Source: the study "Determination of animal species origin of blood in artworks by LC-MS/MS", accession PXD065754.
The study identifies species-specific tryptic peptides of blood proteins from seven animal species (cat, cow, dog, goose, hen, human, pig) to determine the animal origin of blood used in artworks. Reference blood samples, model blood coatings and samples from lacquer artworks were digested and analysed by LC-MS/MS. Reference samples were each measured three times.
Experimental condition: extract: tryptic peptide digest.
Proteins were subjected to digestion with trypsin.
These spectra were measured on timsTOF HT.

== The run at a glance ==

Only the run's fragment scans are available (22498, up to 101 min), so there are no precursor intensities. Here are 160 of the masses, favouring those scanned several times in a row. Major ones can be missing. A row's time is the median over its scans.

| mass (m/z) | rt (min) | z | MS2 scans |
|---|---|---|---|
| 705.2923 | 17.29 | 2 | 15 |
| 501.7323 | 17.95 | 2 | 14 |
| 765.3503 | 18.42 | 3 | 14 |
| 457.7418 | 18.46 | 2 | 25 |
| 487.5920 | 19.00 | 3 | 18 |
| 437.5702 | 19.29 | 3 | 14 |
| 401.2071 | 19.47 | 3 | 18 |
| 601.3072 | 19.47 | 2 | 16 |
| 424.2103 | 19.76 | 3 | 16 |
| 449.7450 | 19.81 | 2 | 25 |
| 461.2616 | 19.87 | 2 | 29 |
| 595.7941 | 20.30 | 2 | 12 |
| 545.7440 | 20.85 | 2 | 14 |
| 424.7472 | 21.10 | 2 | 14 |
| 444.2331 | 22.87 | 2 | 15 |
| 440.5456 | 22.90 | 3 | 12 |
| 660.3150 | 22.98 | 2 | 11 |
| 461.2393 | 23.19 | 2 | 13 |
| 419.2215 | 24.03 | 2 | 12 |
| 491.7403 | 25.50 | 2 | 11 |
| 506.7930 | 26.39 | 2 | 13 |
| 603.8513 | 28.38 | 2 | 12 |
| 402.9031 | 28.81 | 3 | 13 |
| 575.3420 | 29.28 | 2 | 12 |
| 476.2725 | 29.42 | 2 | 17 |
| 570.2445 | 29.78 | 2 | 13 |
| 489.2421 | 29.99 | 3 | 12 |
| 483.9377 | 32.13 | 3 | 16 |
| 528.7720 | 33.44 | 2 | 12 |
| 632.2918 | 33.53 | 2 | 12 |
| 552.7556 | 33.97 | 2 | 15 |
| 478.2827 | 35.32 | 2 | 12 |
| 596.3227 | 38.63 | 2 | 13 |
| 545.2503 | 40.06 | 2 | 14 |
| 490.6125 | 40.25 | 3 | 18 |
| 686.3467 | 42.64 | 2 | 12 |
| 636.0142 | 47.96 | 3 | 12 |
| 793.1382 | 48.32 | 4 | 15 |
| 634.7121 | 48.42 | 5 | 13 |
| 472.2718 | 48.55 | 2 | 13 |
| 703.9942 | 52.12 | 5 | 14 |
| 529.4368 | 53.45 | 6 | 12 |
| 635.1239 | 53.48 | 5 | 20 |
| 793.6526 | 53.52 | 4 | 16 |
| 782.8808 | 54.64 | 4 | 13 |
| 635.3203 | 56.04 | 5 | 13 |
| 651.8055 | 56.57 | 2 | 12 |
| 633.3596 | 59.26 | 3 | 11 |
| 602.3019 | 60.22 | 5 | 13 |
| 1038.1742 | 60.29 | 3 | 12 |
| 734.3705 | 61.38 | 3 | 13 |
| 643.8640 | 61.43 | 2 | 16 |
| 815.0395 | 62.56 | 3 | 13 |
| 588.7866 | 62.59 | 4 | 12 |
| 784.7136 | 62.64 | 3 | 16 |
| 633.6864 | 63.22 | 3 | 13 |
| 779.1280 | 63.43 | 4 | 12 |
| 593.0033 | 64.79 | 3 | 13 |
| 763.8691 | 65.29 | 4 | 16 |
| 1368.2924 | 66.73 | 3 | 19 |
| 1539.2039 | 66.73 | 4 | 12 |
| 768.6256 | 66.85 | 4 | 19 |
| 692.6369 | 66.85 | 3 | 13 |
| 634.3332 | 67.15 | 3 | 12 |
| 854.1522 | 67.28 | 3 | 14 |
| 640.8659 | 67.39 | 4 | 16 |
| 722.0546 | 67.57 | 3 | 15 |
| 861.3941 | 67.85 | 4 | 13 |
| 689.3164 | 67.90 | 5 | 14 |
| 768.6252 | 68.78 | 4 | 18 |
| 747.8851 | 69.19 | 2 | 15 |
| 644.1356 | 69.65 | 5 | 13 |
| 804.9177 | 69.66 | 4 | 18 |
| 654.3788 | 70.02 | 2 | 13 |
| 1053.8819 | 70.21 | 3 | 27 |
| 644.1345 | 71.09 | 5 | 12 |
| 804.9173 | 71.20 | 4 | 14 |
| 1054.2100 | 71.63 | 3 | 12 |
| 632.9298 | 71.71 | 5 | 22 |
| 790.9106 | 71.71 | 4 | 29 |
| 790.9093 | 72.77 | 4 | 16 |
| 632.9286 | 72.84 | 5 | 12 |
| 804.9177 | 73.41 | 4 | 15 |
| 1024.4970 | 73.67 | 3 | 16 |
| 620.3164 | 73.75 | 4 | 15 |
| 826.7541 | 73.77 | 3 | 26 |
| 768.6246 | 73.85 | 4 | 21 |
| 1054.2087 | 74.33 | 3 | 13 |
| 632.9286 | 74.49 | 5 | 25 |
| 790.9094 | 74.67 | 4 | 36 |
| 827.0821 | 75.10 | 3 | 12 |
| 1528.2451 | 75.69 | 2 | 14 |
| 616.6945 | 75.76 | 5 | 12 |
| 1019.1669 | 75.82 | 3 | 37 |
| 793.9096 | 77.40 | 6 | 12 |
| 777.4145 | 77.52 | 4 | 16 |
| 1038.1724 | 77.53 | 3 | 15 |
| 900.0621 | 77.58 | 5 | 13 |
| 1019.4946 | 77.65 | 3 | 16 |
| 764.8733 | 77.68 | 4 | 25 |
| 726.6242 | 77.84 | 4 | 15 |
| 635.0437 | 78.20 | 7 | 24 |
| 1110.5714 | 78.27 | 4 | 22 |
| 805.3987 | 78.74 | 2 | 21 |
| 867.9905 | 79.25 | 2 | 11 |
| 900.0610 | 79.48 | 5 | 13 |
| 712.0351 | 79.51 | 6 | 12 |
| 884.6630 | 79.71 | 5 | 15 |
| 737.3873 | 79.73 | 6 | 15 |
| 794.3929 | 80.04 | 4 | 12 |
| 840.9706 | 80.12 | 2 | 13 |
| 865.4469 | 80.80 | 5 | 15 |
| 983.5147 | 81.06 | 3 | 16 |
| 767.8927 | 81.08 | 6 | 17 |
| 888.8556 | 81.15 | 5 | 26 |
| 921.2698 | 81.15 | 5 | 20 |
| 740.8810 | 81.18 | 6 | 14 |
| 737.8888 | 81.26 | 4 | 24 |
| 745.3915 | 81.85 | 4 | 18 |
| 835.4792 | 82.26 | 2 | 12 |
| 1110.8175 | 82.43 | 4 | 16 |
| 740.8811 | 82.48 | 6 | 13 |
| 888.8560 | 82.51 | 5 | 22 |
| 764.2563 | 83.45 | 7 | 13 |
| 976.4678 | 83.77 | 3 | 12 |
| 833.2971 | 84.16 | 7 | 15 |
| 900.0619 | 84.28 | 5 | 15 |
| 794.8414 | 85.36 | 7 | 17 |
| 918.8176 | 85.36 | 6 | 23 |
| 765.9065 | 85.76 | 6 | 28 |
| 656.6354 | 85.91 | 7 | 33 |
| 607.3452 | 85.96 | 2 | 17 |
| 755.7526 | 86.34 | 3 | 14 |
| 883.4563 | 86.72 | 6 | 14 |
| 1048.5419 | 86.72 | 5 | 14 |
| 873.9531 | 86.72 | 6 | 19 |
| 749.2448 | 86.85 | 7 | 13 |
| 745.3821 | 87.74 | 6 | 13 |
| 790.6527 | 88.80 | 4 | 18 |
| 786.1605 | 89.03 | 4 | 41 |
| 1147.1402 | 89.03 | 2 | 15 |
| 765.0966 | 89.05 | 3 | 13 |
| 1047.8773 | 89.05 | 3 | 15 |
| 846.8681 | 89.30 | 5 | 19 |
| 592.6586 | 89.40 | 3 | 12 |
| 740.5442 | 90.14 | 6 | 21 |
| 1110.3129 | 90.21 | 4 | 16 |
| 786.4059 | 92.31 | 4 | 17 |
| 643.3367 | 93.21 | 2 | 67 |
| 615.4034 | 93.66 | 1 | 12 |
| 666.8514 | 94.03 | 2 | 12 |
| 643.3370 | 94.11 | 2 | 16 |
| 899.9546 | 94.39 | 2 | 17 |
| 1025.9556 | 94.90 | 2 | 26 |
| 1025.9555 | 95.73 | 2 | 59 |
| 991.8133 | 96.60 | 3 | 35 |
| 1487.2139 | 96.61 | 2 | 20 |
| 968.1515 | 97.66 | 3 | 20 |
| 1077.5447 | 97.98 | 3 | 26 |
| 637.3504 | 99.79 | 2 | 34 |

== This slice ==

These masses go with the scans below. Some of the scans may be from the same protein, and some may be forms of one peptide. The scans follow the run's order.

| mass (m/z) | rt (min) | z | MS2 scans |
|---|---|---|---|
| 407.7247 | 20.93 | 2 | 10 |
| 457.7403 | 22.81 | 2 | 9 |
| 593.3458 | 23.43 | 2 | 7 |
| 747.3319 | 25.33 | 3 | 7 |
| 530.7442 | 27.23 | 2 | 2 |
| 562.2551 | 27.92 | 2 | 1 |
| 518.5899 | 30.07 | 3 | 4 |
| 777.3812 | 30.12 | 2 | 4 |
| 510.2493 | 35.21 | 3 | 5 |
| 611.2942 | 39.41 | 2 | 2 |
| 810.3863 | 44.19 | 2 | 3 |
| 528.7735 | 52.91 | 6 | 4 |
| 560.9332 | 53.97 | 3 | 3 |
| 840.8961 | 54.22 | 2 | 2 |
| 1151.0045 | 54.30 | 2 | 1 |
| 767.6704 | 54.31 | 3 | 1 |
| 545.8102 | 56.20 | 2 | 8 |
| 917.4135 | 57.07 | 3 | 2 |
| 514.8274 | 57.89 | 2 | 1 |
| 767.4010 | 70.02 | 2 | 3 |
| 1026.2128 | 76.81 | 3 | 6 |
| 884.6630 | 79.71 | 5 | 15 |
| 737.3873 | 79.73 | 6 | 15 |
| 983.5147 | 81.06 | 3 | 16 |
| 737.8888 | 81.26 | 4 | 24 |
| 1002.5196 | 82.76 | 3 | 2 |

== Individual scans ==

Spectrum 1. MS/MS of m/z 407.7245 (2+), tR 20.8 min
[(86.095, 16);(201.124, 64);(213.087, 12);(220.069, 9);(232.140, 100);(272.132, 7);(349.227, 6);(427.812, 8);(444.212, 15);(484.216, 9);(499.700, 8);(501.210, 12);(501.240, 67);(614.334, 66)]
Sequences that fit: {"TVIGPDGR": 0.99}
Marked peaks:
ion	m/z
y2+	232.140
y5+	501.240
y6+	614.334
b2+	201.124
immonium L/I	86.095
y4+	444.212
int. PD	213.087
y5-NH3+	484.216

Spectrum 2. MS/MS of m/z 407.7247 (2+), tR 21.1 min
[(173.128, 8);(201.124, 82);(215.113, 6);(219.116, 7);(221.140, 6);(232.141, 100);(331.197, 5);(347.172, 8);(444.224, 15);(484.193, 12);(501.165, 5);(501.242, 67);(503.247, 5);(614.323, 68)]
The same precursor as scan 1 and at about the same time. Recurring here: that scan's b2+, y2+, y5+ and y6+.
Sequences that fit: {"TVIGPDGR": 0.99}
Marked peaks:
ion	m/z
y2+	232.141
b2+	201.124
y6+	614.323
y5+	501.242
y4+	444.224
a2+	173.128
y3+	347.172
y2-NH3+	215.113

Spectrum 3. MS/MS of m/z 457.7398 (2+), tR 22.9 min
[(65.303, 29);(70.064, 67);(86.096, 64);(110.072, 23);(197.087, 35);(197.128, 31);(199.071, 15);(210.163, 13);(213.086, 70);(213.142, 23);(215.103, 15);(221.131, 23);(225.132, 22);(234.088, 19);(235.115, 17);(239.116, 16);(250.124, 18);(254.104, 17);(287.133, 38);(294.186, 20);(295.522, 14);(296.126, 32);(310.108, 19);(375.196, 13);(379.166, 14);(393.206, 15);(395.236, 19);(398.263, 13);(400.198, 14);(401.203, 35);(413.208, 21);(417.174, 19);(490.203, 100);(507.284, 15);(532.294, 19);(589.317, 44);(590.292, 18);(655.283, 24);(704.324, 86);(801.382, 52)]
Sequences that fit: {"LPDGHTFK": 0.99}
Marked peaks:
ion	m/z
immonium P	70.064
immonium L/I	86.096
y7+	801.382
y5+	589.317
y7++	401.203
immonium H	110.072
y2+	294.186
y4+	532.294
y3+	395.236

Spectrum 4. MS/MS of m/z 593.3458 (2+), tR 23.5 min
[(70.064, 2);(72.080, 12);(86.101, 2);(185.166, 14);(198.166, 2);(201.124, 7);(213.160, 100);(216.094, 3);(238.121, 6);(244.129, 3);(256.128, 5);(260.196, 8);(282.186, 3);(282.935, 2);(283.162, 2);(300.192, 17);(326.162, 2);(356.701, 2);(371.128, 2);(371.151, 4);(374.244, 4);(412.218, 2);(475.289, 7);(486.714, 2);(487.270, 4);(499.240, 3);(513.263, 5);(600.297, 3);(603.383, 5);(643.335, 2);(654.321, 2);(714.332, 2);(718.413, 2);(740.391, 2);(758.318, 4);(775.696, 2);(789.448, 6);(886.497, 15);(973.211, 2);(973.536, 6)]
Sequences that fit: {"VLSPADKTNIK": 0.99}
Marked peaks:
ion	m/z
b2+	213.160
b3+	300.192
y8+	886.497
a2+	185.166
immonium V	72.080
y2+	260.196
int. LS	201.124
y4+	475.289
y9+	973.536
int. SPA-H2O	238.121
y7+	789.448
int. SPA	256.128
y5+	603.383
y9++	487.270
y3+	374.244
int. DK	244.129
b3-H2O+	282.186
int. PADK	412.218
immonium P	70.064
y6+	718.413

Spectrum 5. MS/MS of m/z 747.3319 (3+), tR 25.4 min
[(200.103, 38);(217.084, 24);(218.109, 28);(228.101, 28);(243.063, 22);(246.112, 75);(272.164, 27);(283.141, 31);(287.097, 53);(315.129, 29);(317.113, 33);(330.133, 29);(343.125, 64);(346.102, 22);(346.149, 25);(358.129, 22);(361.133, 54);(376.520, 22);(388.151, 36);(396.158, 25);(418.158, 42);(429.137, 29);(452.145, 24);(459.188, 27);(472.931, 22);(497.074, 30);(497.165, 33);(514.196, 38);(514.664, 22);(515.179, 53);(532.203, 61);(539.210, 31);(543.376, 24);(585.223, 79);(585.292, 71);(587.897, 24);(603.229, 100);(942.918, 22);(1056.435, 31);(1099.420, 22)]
Sequences that fit: {"SGTDGNAPGDSASHGTGSVPESPR": 0.90}
Marked peaks:
ion	m/z
b7+	603.229
b7-H2O+	585.223
b3+	246.112
y5+	585.292
b4-H2O+	343.125
b6+	532.203
b4+	361.133
int. DGN	287.097
b6-NH3+	515.179
b5+	418.158
b6-H2O+	514.196
int. NAP	283.141
b3-H2O+	228.101
b13-H2O+	1099.420

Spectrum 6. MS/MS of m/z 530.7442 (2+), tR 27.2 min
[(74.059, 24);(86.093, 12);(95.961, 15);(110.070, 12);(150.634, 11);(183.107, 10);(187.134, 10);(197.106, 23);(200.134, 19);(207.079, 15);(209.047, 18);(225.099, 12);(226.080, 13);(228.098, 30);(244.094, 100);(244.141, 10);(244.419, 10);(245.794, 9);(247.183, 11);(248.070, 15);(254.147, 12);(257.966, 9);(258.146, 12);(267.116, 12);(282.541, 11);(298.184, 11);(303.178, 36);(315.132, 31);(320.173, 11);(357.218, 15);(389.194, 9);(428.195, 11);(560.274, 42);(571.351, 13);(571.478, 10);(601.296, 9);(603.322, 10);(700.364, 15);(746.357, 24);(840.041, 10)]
Sequences that fit: {"DAGAWGAEQR": 0.90}
Marked peaks:
ion	m/z
b3+	244.094
y5+	560.274
y2+	303.178
b4+	315.132
y6+	746.357
b3-H2O+	226.080

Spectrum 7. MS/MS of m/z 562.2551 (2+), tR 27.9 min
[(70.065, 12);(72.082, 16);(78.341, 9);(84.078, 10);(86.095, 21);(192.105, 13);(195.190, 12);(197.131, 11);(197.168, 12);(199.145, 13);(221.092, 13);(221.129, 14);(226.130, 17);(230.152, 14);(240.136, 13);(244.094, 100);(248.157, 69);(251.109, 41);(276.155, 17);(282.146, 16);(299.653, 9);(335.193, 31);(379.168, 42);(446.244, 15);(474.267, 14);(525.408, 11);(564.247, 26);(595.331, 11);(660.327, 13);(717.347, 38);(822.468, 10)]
Sequences that fit: {"AGDYGGEALDR": 0.85}
Marked peaks:
ion	m/z
b3+	244.094
y7+	717.347
immonium L/I	86.095
y4+	474.267
y6+	660.327

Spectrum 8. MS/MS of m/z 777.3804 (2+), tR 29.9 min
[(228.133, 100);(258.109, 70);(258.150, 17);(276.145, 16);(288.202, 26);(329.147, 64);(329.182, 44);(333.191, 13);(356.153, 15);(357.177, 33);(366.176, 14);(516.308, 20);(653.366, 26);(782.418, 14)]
Sequences that fit: {"VAGEAGSEAEHEVLR": 0.90}
Marked peaks:
ion	m/z
b3+	228.133
int. AGE	258.109
int. AGEA	329.147
a4+	329.182
b4+	357.177
y5+	653.366
y2+	288.202
y4+	516.308
y6+	782.418
int. HEV	366.176

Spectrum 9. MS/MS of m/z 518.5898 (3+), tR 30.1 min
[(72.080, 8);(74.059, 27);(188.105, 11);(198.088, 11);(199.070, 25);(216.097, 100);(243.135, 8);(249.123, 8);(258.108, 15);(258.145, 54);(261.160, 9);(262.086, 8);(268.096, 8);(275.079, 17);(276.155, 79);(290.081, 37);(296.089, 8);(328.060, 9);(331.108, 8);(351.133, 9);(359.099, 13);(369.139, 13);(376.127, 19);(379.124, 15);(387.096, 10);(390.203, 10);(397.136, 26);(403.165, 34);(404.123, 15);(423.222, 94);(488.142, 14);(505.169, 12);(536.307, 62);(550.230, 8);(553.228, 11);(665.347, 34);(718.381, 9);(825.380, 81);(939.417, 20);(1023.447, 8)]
Sequences that fit: {"VAGEAGSEAEHEVLR": 0.60}
Marked peaks:
ion	m/z
immonium V	72.080

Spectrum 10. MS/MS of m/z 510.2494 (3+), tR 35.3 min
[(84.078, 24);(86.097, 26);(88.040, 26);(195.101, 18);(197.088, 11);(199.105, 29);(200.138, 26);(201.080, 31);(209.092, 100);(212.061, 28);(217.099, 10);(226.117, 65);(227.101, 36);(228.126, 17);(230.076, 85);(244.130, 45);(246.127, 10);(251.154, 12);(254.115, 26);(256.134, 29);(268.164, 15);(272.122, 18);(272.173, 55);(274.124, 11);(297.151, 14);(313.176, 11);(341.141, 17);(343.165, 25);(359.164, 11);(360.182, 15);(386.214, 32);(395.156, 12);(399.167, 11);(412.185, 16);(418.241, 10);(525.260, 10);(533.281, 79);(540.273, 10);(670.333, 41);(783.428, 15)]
Sequences that fit: {"DKDNLC[Carbamidomethyl]LHFNPR": 0.99}
Marked peaks:
ion	m/z
int. DN	230.076
y4+	533.281
b2-H2O+	226.117
y2+	272.173
b2+	244.130
y5+	670.333
b2-NH3+	227.101
y3+	386.214
immonium L/I	86.097
a1+	88.040
b3-H2O+	341.141
y6+	783.428
int. LC[Carbamidomethyl]	274.124
int. LC[Carbamidomethyl]-CO	246.127

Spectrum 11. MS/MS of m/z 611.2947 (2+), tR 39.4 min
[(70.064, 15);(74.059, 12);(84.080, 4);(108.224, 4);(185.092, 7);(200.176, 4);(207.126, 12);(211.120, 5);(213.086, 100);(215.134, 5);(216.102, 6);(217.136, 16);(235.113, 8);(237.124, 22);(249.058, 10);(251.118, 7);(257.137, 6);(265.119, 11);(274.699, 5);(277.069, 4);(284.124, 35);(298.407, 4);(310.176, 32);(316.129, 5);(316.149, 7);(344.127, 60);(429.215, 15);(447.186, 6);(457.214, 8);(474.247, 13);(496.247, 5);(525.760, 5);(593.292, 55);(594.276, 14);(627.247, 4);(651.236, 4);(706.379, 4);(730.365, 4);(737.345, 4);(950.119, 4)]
Sequences that fit: {"TAPDMIPGEYK": 0.90}
Marked peaks:
ion	m/z
int. PDM	344.127
y5+	593.292
int. APD	284.124
y2+	310.176
immonium P	70.064
a1+	74.059
int. PDMI	457.214
int. PGEY	447.186
y4+	496.247
y6+	706.379
immonium K-NH3	84.080

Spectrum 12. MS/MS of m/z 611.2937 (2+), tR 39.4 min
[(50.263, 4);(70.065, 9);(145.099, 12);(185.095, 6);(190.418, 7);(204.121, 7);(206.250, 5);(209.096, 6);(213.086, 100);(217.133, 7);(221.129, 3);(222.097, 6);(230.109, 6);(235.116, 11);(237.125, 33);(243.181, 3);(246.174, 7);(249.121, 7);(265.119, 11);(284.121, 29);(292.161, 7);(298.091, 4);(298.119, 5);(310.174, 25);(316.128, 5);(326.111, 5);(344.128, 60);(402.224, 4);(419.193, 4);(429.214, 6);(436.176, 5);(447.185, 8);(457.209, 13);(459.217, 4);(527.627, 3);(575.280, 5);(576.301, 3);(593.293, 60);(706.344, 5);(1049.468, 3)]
Sequences that fit: {"TAPDMIPGEYK": 0.60}
Marked peaks:
ion	m/z
int. PDM	344.128
y5+	593.293
y2+	310.174
int. PDMI	457.209
a2+	145.099
immonium P	70.065
int. PGEY	447.185
y5-H2O+	575.280

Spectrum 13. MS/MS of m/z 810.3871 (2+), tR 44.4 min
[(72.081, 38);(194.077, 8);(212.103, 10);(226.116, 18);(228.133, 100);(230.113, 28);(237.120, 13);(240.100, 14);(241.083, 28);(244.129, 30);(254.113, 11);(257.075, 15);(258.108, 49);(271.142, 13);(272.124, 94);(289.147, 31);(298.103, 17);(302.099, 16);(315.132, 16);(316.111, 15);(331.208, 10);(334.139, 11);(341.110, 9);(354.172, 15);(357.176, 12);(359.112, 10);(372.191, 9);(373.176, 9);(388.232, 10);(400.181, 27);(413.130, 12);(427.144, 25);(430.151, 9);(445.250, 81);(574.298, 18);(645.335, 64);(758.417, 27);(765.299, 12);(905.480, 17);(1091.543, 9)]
Sequences that fit: {"GDVQEGEFIAEGGGVR": 0.99}
Marked peaks:
ion	m/z
int. VQ	228.133
b3+	272.124
y5+	445.250
y7+	645.335
int. QE	258.108
immonium V	72.081
a3+	244.129
int. QE-CO	230.113
y8+	758.417
b4+	400.181
y6+	574.298
y9+	905.480
int. EGE-H2O	298.103
int. QEG	315.132
int. EGE	316.111
int. QE-H2O	240.100
int. GGGV	271.142
int. VQE	357.176
int. GEF	334.139
b3-H2O+	254.113
y4+	388.232
y3+	331.208
y11+	1091.543

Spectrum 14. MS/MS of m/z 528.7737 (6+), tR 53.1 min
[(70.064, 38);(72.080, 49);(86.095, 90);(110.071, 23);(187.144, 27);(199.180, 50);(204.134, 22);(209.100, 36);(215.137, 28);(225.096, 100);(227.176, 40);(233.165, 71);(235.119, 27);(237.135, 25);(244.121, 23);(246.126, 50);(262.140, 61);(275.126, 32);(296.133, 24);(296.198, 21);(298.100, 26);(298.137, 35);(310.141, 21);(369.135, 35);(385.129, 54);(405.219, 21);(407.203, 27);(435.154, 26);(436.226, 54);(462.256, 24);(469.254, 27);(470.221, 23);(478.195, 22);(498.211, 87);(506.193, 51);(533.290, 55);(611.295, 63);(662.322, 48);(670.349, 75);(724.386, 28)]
Sequences that fit: {"LLSHC[Carbamidomethyl]LLVTLAC[Carbamidomethyl]HHPTEFTPAVHASLDK": 0.90}
Marked peaks:
ion	m/z
immonium L/I	86.095
int. LSHC[Carbamidomethyl]	498.211
y6+	670.349
b5+	611.295
y2+	262.140
y5+	533.290
int. SHC[Carbamidomethyl]	385.129
int. AC[Carbamidomethyl]HH	506.193
a2+	199.180
immonium V	72.080
b2+	227.176
immonium P	70.064
int. AC[Carbamidomethyl]H	369.135
b6+	724.386
y9++	469.254
int. C[Carbamidomethyl]HH	435.154
y4+	462.256
int. HAS	296.133
immonium H	110.071
b3-H2O+	296.198

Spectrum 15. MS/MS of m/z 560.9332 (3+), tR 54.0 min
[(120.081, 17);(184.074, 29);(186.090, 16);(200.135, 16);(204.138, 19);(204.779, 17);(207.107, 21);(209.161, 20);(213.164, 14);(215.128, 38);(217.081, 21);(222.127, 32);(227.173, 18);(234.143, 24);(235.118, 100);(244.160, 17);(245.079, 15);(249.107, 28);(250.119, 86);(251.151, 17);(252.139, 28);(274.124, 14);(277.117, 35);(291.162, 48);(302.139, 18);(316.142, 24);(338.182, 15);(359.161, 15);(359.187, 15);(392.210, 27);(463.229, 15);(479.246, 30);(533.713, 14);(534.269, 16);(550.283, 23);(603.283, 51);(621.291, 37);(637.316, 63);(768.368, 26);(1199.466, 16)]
Sequences that fit: {"HPDLASFFESASTGSK": 0.99}
Marked peaks:
ion	m/z
b2+	235.118
y7+	637.316
b6-H2O+	603.283
y3+	291.162
b6+	621.291
int. FE	277.117
y5+	479.246
y4+	392.210
b7+	768.368
y2+	234.143
y6+	550.283
int. ES	217.081
immonium F	120.081
b5+	534.269
b4+	463.229

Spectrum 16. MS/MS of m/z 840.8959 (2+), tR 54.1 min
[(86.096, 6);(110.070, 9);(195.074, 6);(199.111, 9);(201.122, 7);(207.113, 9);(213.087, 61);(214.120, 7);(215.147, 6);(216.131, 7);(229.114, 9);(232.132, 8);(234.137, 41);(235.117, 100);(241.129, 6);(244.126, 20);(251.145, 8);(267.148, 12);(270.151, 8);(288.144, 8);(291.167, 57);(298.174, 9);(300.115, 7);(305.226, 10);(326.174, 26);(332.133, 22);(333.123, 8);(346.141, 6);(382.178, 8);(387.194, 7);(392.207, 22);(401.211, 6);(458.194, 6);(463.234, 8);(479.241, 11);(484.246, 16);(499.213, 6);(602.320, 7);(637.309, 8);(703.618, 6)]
Same neutral mass as scan 15, in a different charge state and at about the same time. The peaks in common include that scan's b2+, b4+, y3+, y4+, y5+ and y7+.
Sequences that fit: {"HPDLASFFESASTGSK": 0.90}
Marked peaks:
ion	m/z
b2+	235.117
int. PD	213.087
y3+	291.167
b3-H2O+	332.133
y4+	392.207
y5+	479.241
immonium H	110.070
int. DL	229.114
y7+	637.309
b4+	463.234
int. DL-CO	201.122
y2-H2O+	216.131
immonium L/I	86.096

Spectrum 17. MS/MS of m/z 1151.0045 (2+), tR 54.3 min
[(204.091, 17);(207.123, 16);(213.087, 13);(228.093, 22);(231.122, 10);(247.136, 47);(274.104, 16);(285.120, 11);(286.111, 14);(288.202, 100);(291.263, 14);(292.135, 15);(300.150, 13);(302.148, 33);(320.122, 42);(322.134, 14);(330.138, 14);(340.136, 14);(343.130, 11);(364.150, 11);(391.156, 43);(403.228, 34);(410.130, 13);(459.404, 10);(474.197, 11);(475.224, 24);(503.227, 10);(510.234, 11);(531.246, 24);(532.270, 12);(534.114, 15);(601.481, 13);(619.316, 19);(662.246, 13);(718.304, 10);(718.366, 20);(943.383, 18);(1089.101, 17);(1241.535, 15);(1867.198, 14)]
Sequences that fit: {"GDFATGNNNDNTFSQVSEDLR": 0.90}
Marked peaks:
ion	m/z
y2+	288.202
b4+	391.156
b3+	320.122
y3+	403.228
y6+	718.366
int. GNN	286.111
y4+	532.270
b5-H2O+	474.197

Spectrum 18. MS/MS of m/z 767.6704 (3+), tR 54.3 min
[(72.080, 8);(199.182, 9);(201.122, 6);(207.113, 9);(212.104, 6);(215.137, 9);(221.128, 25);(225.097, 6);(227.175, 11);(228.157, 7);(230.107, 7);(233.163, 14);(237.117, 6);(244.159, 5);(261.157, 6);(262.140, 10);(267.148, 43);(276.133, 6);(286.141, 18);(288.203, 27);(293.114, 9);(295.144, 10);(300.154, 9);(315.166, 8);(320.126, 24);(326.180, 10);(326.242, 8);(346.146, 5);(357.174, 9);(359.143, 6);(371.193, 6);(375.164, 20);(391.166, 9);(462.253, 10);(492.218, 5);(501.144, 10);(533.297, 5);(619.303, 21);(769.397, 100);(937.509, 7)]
Same neutral mass as scan 17, in a different charge state and at about the same time. Recurring here: scan 17's b3+, b4+ and y2+.
Sequences that fit: {"GDFATGNNNDNTFSQVSEDLR": 0.90}
Marked peaks:
ion	m/z
y2+	288.203
b3+	320.126
y5+	619.303
b4+	391.166
immonium V	72.080
b5+	492.218

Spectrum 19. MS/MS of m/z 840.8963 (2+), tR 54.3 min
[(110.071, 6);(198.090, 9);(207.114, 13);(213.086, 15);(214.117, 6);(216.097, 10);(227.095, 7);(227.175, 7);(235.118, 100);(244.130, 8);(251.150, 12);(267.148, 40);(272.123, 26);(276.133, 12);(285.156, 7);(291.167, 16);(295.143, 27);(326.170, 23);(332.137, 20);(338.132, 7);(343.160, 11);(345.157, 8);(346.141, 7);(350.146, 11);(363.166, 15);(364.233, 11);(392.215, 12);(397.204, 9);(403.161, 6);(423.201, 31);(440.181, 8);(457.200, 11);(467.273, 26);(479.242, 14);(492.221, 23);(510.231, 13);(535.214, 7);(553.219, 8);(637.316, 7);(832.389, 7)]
The same neutral mass as scan 15, in a different charge state and at about the same time. Recurring here: that scan's b2+, y3+, y4+, y5+ and y7+.
Sequences that fit: {"HPDLASFFESASTGSK": 0.90}
Marked peaks:
ion	m/z
b2+	235.118
int. PDL	326.170
b3-H2O+	332.137
y3+	291.167
y5+	479.242
y4+	392.215
b3+	350.146
y7+	637.316
precursor-NH3++	832.389
immonium H	110.071

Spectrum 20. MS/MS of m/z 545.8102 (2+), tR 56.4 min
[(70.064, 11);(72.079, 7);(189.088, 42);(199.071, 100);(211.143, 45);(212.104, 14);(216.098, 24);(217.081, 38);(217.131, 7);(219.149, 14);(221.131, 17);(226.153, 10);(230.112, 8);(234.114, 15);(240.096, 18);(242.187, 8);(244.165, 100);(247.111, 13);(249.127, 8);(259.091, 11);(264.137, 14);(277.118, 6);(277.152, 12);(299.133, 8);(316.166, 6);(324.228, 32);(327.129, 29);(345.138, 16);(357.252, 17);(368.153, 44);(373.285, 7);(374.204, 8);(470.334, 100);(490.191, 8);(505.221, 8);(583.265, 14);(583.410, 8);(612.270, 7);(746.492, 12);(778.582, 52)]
Sequences that fit: {"DTQYLPLLK": 0.99}
Marked peaks:
ion	m/z
y4+	470.334
b2-H2O+	199.071
int. LP	211.143
a2+	189.088
b2+	217.081
int. LPL	324.228
b3-H2O+	327.129
b3+	345.138
int. TQ-H2O	212.104
int. YL	277.152
y6+	746.492
immonium P	70.064
y5+	583.410
int. TQ	230.112
b4-H2O+	490.191
int. YLP	374.204
y2-H2O+	242.187
y3+	373.285

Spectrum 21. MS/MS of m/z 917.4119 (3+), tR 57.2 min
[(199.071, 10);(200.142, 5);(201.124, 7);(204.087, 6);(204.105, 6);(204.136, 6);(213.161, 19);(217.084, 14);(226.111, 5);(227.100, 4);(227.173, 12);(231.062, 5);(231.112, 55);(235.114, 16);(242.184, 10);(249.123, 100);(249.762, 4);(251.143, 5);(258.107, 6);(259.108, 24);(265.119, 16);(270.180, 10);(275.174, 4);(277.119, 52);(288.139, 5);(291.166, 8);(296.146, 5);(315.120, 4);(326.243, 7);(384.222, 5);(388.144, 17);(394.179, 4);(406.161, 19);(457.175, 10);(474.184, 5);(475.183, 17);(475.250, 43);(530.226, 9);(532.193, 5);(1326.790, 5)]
Sequences that fit: {"EFESMGSESDIFTHLGEHELPSSGK": 0.60}
Marked peaks:
ion	m/z
a2+	249.123
b2+	277.119
y5+	475.250
b2-H2O+	259.108
b3+	406.161
b4-H2O+	475.183
y3+	291.166
y2+	204.136

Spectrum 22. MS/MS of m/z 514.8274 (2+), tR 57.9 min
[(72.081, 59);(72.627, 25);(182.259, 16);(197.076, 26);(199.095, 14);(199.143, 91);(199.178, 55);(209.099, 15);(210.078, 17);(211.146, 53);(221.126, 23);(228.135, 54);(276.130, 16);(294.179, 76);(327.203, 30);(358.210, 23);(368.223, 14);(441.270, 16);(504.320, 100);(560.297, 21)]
Sequences that fit: {"VVINVPIFK": 0.50}
Marked peaks:
ion	m/z
y4+	504.320
b2+	199.143
y2+	294.179
immonium V	72.081
int. IN	228.135
int. PI	211.146
int. VIN	327.203
int. PIF	358.210

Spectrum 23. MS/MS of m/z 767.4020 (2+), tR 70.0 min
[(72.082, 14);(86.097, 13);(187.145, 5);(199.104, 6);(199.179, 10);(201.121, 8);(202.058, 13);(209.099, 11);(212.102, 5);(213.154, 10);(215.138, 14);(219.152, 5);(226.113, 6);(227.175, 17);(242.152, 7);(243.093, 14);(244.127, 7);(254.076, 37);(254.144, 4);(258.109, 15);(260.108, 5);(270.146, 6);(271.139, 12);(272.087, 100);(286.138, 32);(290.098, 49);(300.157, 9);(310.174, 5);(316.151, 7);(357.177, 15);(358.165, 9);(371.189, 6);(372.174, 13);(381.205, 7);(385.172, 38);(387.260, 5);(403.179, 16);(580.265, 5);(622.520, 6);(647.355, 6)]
Sequences that fit: {"DSSLLTGNVMELVR": 0.60}
Marked peaks:
ion	m/z
b3-H2O+	272.087
b3+	290.098
b4-H2O+	385.172
int. LL	227.175
b4+	403.179
immonium V	72.082
int. LT	215.138
immonium L/I	86.097
int. GNV	271.139
int. LL-CO	199.179
int. SL	201.121
y5+	647.355
int. LT-CO	187.145

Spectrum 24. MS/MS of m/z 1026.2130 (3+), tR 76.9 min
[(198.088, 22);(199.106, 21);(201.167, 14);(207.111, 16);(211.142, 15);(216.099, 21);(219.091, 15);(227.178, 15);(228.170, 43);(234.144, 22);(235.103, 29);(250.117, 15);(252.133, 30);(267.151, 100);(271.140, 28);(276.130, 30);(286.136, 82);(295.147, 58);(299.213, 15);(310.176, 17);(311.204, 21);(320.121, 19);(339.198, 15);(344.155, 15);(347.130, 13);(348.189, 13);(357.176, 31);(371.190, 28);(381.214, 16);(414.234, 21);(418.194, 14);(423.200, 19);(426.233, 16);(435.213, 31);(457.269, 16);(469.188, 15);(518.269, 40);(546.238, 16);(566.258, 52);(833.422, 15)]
Sequences that fit: {"KVADALTTAVAHLDDLPGALSALSDLHAYK": 0.60}
Marked peaks:
ion	m/z
b2+	228.170
y4+	518.269
b4+	414.234
b4-NH3++	199.106
y2+	310.176
y3+	381.214
y7+	833.422
b2-NH3+	211.142
b3+	299.213

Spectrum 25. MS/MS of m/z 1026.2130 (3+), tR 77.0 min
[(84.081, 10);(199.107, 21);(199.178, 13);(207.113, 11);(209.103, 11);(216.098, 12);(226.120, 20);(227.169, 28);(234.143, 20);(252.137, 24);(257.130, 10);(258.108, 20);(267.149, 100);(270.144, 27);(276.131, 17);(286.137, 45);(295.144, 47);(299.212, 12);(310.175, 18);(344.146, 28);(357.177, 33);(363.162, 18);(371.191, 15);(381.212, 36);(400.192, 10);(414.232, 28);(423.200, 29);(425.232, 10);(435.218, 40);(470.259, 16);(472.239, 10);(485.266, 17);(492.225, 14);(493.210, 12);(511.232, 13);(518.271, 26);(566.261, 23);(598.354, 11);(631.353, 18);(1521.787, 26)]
Sequences that fit: {"KVADALTTAVAHLDDLPGALSALSDLHAYK": 0.90}
Marked peaks:
ion	m/z
int. VAD	286.137
y3+	381.212
int. VADA	357.177
b4+	414.232
int. LDD	344.146
b15+	1521.787
y4+	518.271
b4-NH3++	199.107
int. PGA	226.120
int. ADA	258.108
y2+	310.175
y5+	631.353
b5+	485.266
int. ADAL	371.191
b6+	598.354
immonium K-NH3	84.081

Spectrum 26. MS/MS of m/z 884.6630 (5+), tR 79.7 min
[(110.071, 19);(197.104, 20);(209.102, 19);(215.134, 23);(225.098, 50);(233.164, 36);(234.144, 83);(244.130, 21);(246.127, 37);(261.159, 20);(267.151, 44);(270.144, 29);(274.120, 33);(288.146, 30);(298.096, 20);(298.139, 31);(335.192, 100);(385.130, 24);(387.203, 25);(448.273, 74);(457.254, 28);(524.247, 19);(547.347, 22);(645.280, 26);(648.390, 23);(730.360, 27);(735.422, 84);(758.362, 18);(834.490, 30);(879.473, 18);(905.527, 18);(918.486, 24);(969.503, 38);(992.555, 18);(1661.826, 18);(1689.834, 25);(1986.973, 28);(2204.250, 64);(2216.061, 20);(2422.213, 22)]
Sequences that fit: {"LLSHC[Carbamidomethyl]LLVTLAC[Carbamidomethyl]HHPTEFTPAVHASLDKFFAAVSTVLTSK": 0.60}
Marked peaks:
ion	m/z
y3+	335.192
y7+	735.422
y2+	234.144
y4+	448.273
b26+++	969.503
y8+	834.490
int. TPA	270.144
int. C[Carbamidomethyl]LL	387.203
int. SHC[Carbamidomethyl]	385.130
y6+	648.390
y5+	547.347
immonium H	110.071
y9+	905.527

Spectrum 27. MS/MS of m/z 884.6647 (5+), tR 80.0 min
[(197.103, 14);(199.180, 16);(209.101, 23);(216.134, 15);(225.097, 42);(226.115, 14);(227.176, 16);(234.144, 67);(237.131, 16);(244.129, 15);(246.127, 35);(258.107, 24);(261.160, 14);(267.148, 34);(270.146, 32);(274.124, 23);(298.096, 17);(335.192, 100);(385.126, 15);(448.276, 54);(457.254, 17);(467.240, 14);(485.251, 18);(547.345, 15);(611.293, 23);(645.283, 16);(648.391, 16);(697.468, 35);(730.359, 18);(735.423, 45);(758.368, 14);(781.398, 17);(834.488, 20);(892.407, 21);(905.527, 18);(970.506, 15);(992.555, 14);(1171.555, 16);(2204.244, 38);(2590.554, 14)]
Sequences that fit: {"LLSHC[Carbamidomethyl]LLVTLAC[Carbamidomethyl]HHPTEFTPAVHASLDKFFAAVSTVLTSK": 0.90}
Marked peaks:
ion	m/z
y3+	335.192
y2+	234.144
y4+	448.276
y7+	735.423
int. SH	225.097
int. TPA	270.146
b5+	611.293
int. HA	209.101
y8+	834.488
y9+	905.527
int. HC[Carbamidomethyl]	298.096
a2+	199.180
b2+	227.176
y6+	648.391
int. SHC[Carbamidomethyl]	385.126
y5+	547.345
y2-H2O+	216.134
int. DK	244.129
int. SH-CO	197.103

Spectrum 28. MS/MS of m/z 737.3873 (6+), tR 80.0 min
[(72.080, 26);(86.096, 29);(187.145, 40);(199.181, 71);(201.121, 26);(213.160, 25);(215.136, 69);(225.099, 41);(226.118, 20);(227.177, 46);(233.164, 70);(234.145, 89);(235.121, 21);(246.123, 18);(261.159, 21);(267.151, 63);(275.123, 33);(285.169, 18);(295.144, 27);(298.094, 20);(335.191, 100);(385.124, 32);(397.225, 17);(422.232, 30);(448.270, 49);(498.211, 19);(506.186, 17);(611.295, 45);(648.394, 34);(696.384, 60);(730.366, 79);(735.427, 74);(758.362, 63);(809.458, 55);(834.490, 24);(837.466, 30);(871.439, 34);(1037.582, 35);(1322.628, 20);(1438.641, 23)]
Same neutral mass as scan 27, in a different charge state and at about the same time. Shared peaks include scan 27's b2+, b5+, y2+, y3+, y4+, y6+, y7+ and y8+.
Sequences that fit: {"LLSHC[Carbamidomethyl]LLVTLAC[Carbamidomethyl]HHPTEFTPAVHASLDKFFAAVSTVLTSK": 0.90}
Marked peaks:
ion	m/z
y3+	335.191
y2+	234.145
y7+	735.427
a2+	199.181
int. FF-CO	267.151
y4+	448.270
b2+	227.177
b5+	611.295
int. SH	225.099
b9+	1037.582
y6+	648.394
int. HH	275.123
b7+	837.466
immonium L/I	86.096
int. FF	295.144
immonium V	72.080
int. LS	201.121
int. LV	213.160
y8+	834.490
int. HP	235.121
int. LSHC[Carbamidomethyl]	498.211

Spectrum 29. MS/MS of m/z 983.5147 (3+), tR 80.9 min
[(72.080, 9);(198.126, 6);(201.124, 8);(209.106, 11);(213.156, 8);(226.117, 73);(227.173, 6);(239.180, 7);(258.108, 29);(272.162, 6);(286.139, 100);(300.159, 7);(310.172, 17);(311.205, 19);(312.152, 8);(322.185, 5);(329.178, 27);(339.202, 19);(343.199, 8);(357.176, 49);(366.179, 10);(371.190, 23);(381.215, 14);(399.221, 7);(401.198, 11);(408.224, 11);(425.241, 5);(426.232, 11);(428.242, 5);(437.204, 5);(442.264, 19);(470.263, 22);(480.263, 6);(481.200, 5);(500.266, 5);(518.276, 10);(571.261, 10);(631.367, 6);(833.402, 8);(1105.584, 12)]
Relative to scan 25, this peptide measures about 128.09 Da lighter. Recurring here: that scan's y2+, y3+, y4+ and y5+. Moved by the same mass: that scan's b4+ to 286.139 (b3+ here), b5+ to 357.176 (b4+ here), b6+ to 470.263 (b5+ here).
Sequences that fit: {"VADALTTAVAHLDDLPGALSALSDLHAYK": 0.90}
Marked peaks:
ion	m/z
b3+	286.139
int. PGA	226.117
b4+	357.176
int. ADA	258.108
int. ADAL	371.190
b5+	470.263
a5+	442.264
int. LPGA	339.202
y2+	310.172
y3+	381.215
int. PGALS	426.232
int. HLD	366.179
y4+	518.276
immonium V	72.080
int. TAVA	343.199
y7+	833.402
int. TAV	272.162
y5+	631.367
int. AHL	322.185
y9-H2O++	500.266

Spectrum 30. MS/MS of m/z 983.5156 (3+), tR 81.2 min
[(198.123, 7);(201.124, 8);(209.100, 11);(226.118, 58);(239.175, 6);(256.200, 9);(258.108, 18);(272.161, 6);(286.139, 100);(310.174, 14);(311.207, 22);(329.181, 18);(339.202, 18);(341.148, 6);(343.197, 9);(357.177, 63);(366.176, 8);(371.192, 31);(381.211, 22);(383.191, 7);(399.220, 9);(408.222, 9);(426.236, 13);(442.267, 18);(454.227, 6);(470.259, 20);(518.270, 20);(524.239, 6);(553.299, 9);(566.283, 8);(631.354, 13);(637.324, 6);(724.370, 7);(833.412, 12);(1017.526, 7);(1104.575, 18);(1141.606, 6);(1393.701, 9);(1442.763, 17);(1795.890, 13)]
Same precursor as scan 29 and at about the same time. Shared peaks include scan 29's b3+, b4+, b5+, y2+, y3+, y4+, y5+ and y7+.
Sequences that fit: {"VADALTTAVAHLDDLPGALSALSDLHAYK": 0.90}
Marked peaks:
ion	m/z
b3+	286.139
b4+	357.177
int. PGA	226.118
int. ADAL	371.192
y3+	381.211
b5+	470.259
y4+	518.270
a5+	442.267
y10+	1104.575
int. LPGA	339.202
int. ADA	258.108
a4+	329.181
y14+	1442.763
y2+	310.174
int. PGALS	426.236
y5+	631.354
y7+	833.412
b6-H2O+	553.299
b14+	1393.701
int. TAVA	343.197
int. HLD	366.176
int. LS	201.124
y9+	1017.526
int. DLPG	383.191
int. TAV	272.161

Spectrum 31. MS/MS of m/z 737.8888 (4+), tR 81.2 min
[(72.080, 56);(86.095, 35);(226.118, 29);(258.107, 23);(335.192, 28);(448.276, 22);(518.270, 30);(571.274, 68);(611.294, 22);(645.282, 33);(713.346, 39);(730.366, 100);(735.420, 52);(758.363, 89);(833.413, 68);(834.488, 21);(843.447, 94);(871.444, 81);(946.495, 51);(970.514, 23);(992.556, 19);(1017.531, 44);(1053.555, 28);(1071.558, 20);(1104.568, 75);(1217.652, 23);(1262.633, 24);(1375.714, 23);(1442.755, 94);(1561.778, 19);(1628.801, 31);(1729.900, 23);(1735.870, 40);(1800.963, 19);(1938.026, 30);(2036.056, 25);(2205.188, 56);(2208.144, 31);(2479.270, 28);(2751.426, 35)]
Same neutral mass as scan 30, in a different charge state and at about the same time. Recurring here: scan 30's y4+, y7+, y9+, y10+ and y14+.
Sequences that fit: {"VADALTTAVAHLDDLPGALSALSDLHAYK": 0.90}
Marked peaks:
ion	m/z
y14+	1442.755
y10+	1104.568
y7+	833.413
immonium V	72.080
y8+	946.495
y9+	1017.531
immonium L/I	86.095
y4+	518.270
int. PGA	226.118
y24+	2479.270
y19+	2036.056
y11+	1217.652
int. ADA	258.107

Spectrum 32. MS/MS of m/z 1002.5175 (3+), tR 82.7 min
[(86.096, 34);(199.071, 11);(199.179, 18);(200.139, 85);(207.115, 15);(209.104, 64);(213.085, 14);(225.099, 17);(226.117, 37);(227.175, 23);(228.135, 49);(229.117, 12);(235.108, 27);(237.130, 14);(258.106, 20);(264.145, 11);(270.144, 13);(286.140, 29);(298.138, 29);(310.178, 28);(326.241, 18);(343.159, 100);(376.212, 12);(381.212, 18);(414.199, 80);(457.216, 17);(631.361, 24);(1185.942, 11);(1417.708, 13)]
Sequences that fit: {"[Carbamidomethyl]-VADALTTAVAHLDDLPGALSALSDLHAYK": 0.35}
Marked peaks:
ion	m/z
b3+	343.159
a2+	200.139
b4+	414.199
int. AH	209.104
b2+	228.135
int. PGA	226.117
immonium L/I	86.096
y2+	310.178
int. AY	235.108
y5+	631.361
y3+	381.212
int. AY-CO	207.115
int. LD	229.117

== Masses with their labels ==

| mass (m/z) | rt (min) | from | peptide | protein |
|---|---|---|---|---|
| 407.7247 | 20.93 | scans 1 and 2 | TVIGPDGR | FGA |
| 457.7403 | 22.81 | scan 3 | LPDGHTFK | LGALS1 |
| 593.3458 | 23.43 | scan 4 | VLSPADKTNIK | HBA (or a close relative) |
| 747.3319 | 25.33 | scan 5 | SGTDGNAPGDSASHGTGSVPESPR | FGA |
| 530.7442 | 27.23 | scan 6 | DAGAWGAEQR | LGALS1 |
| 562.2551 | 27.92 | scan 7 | AGDYGGEALDR | HBA (or a close relative) |
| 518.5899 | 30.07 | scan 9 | VAGEAGSEAEHEVLR (uncertain) | FGA, if the peptide is right |
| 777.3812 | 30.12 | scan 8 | VAGEAGSEAEHEVLR | FGA |
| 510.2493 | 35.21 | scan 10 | DKDNLC[Carbamidomethyl]LHFNPR | LGALS1 |
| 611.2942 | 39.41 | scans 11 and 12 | TAPDMIPGEYK | FGA |
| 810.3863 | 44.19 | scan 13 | GDVQEGEFIAEGGGVR | FGA |
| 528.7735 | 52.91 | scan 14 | LLSHC[Carbamidomethyl]LLVTLAC[Carbamidomethyl]HHPTEFTPAVHASLDK | HBA (or a close relative) |
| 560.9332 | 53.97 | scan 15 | HPDLASFFESASTGSK | FGA |
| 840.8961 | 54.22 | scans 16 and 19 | HPDLASFFESASTGSK | FGA |
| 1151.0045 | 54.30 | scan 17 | GDFATGNNNDNTFSQVSEDLR | FGA |
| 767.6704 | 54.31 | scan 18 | GDFATGNNNDNTFSQVSEDLR | FGA |
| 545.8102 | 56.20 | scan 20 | DTQYLPLLK | FGA |
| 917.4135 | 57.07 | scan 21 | EFESMGSESDIFTHLGEHELPSSGK (uncertain) | FGA, if the peptide is right |
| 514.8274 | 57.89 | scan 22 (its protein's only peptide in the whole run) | VVINVPIFK (uncertain) | GCLC, if the peptide is right (rests on one peptide) |
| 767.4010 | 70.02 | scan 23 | DSSLLTGNVMELVR (uncertain) | FGA, if the peptide is right |
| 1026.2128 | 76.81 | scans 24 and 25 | KVADALTTAVAHLDDLPGALSALSDLHAYK | HBA (or a close relative) |
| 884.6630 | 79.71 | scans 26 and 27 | LLSHC[Carbamidomethyl]LLVTLAC[Carbamidomethyl]HHPTEFTPAVHASLDKFFAAVSTVLTSK | HBA (or a close relative) |
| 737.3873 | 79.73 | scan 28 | LLSHC[Carbamidomethyl]LLVTLAC[Carbamidomethyl]HHPTEFTPAVHASLDKFFAAVSTVLTSK | HBA (or a close relative) |
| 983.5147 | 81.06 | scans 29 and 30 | VADALTTAVAHLDDLPGALSALSDLHAYK | HBA (or a close relative) |
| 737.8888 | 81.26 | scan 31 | VADALTTAVAHLDDLPGALSALSDLHAYK | HBA (or a close relative) |
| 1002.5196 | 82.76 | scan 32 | [Carbamidomethyl]-VADALTTAVAHLDDLPGALSALSDLHAYK (only a guess) | HBA (or a close relative), if the peptide is right |

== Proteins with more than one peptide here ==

- Scans 1, 2, 5, 8, 11, 13, 15, 16, 17, 18, 19 and 20: 8 peptides of Fibrinogen alpha chain (FGA, A0ABI7Z0H7). These scans cover residues 20-35, 115-135, 217-225, 228-238, 264-287, 512-519, 552-567 and 631-645 of its 901 residues. Scans 9, 12, 21 and 23 may belong here too.
- Scans 3, 6 and 10: 3 peptides of Galectin (LGALS1, A0ABI8A288). These scans cover residues 61-72, 88-97 and 124-131 of its 158 residues.
- Scans 4, 7, 14, 25, 27, 28, 29, 30 and 31: 6 peptides of Hemoglobin subunit alpha (HBA, P60529, Canis lupus). These scans cover residues 1-11, 21-31, 61-90 and 100-139 of its 141 residues. Scans 24, 26 and 32 may belong here too.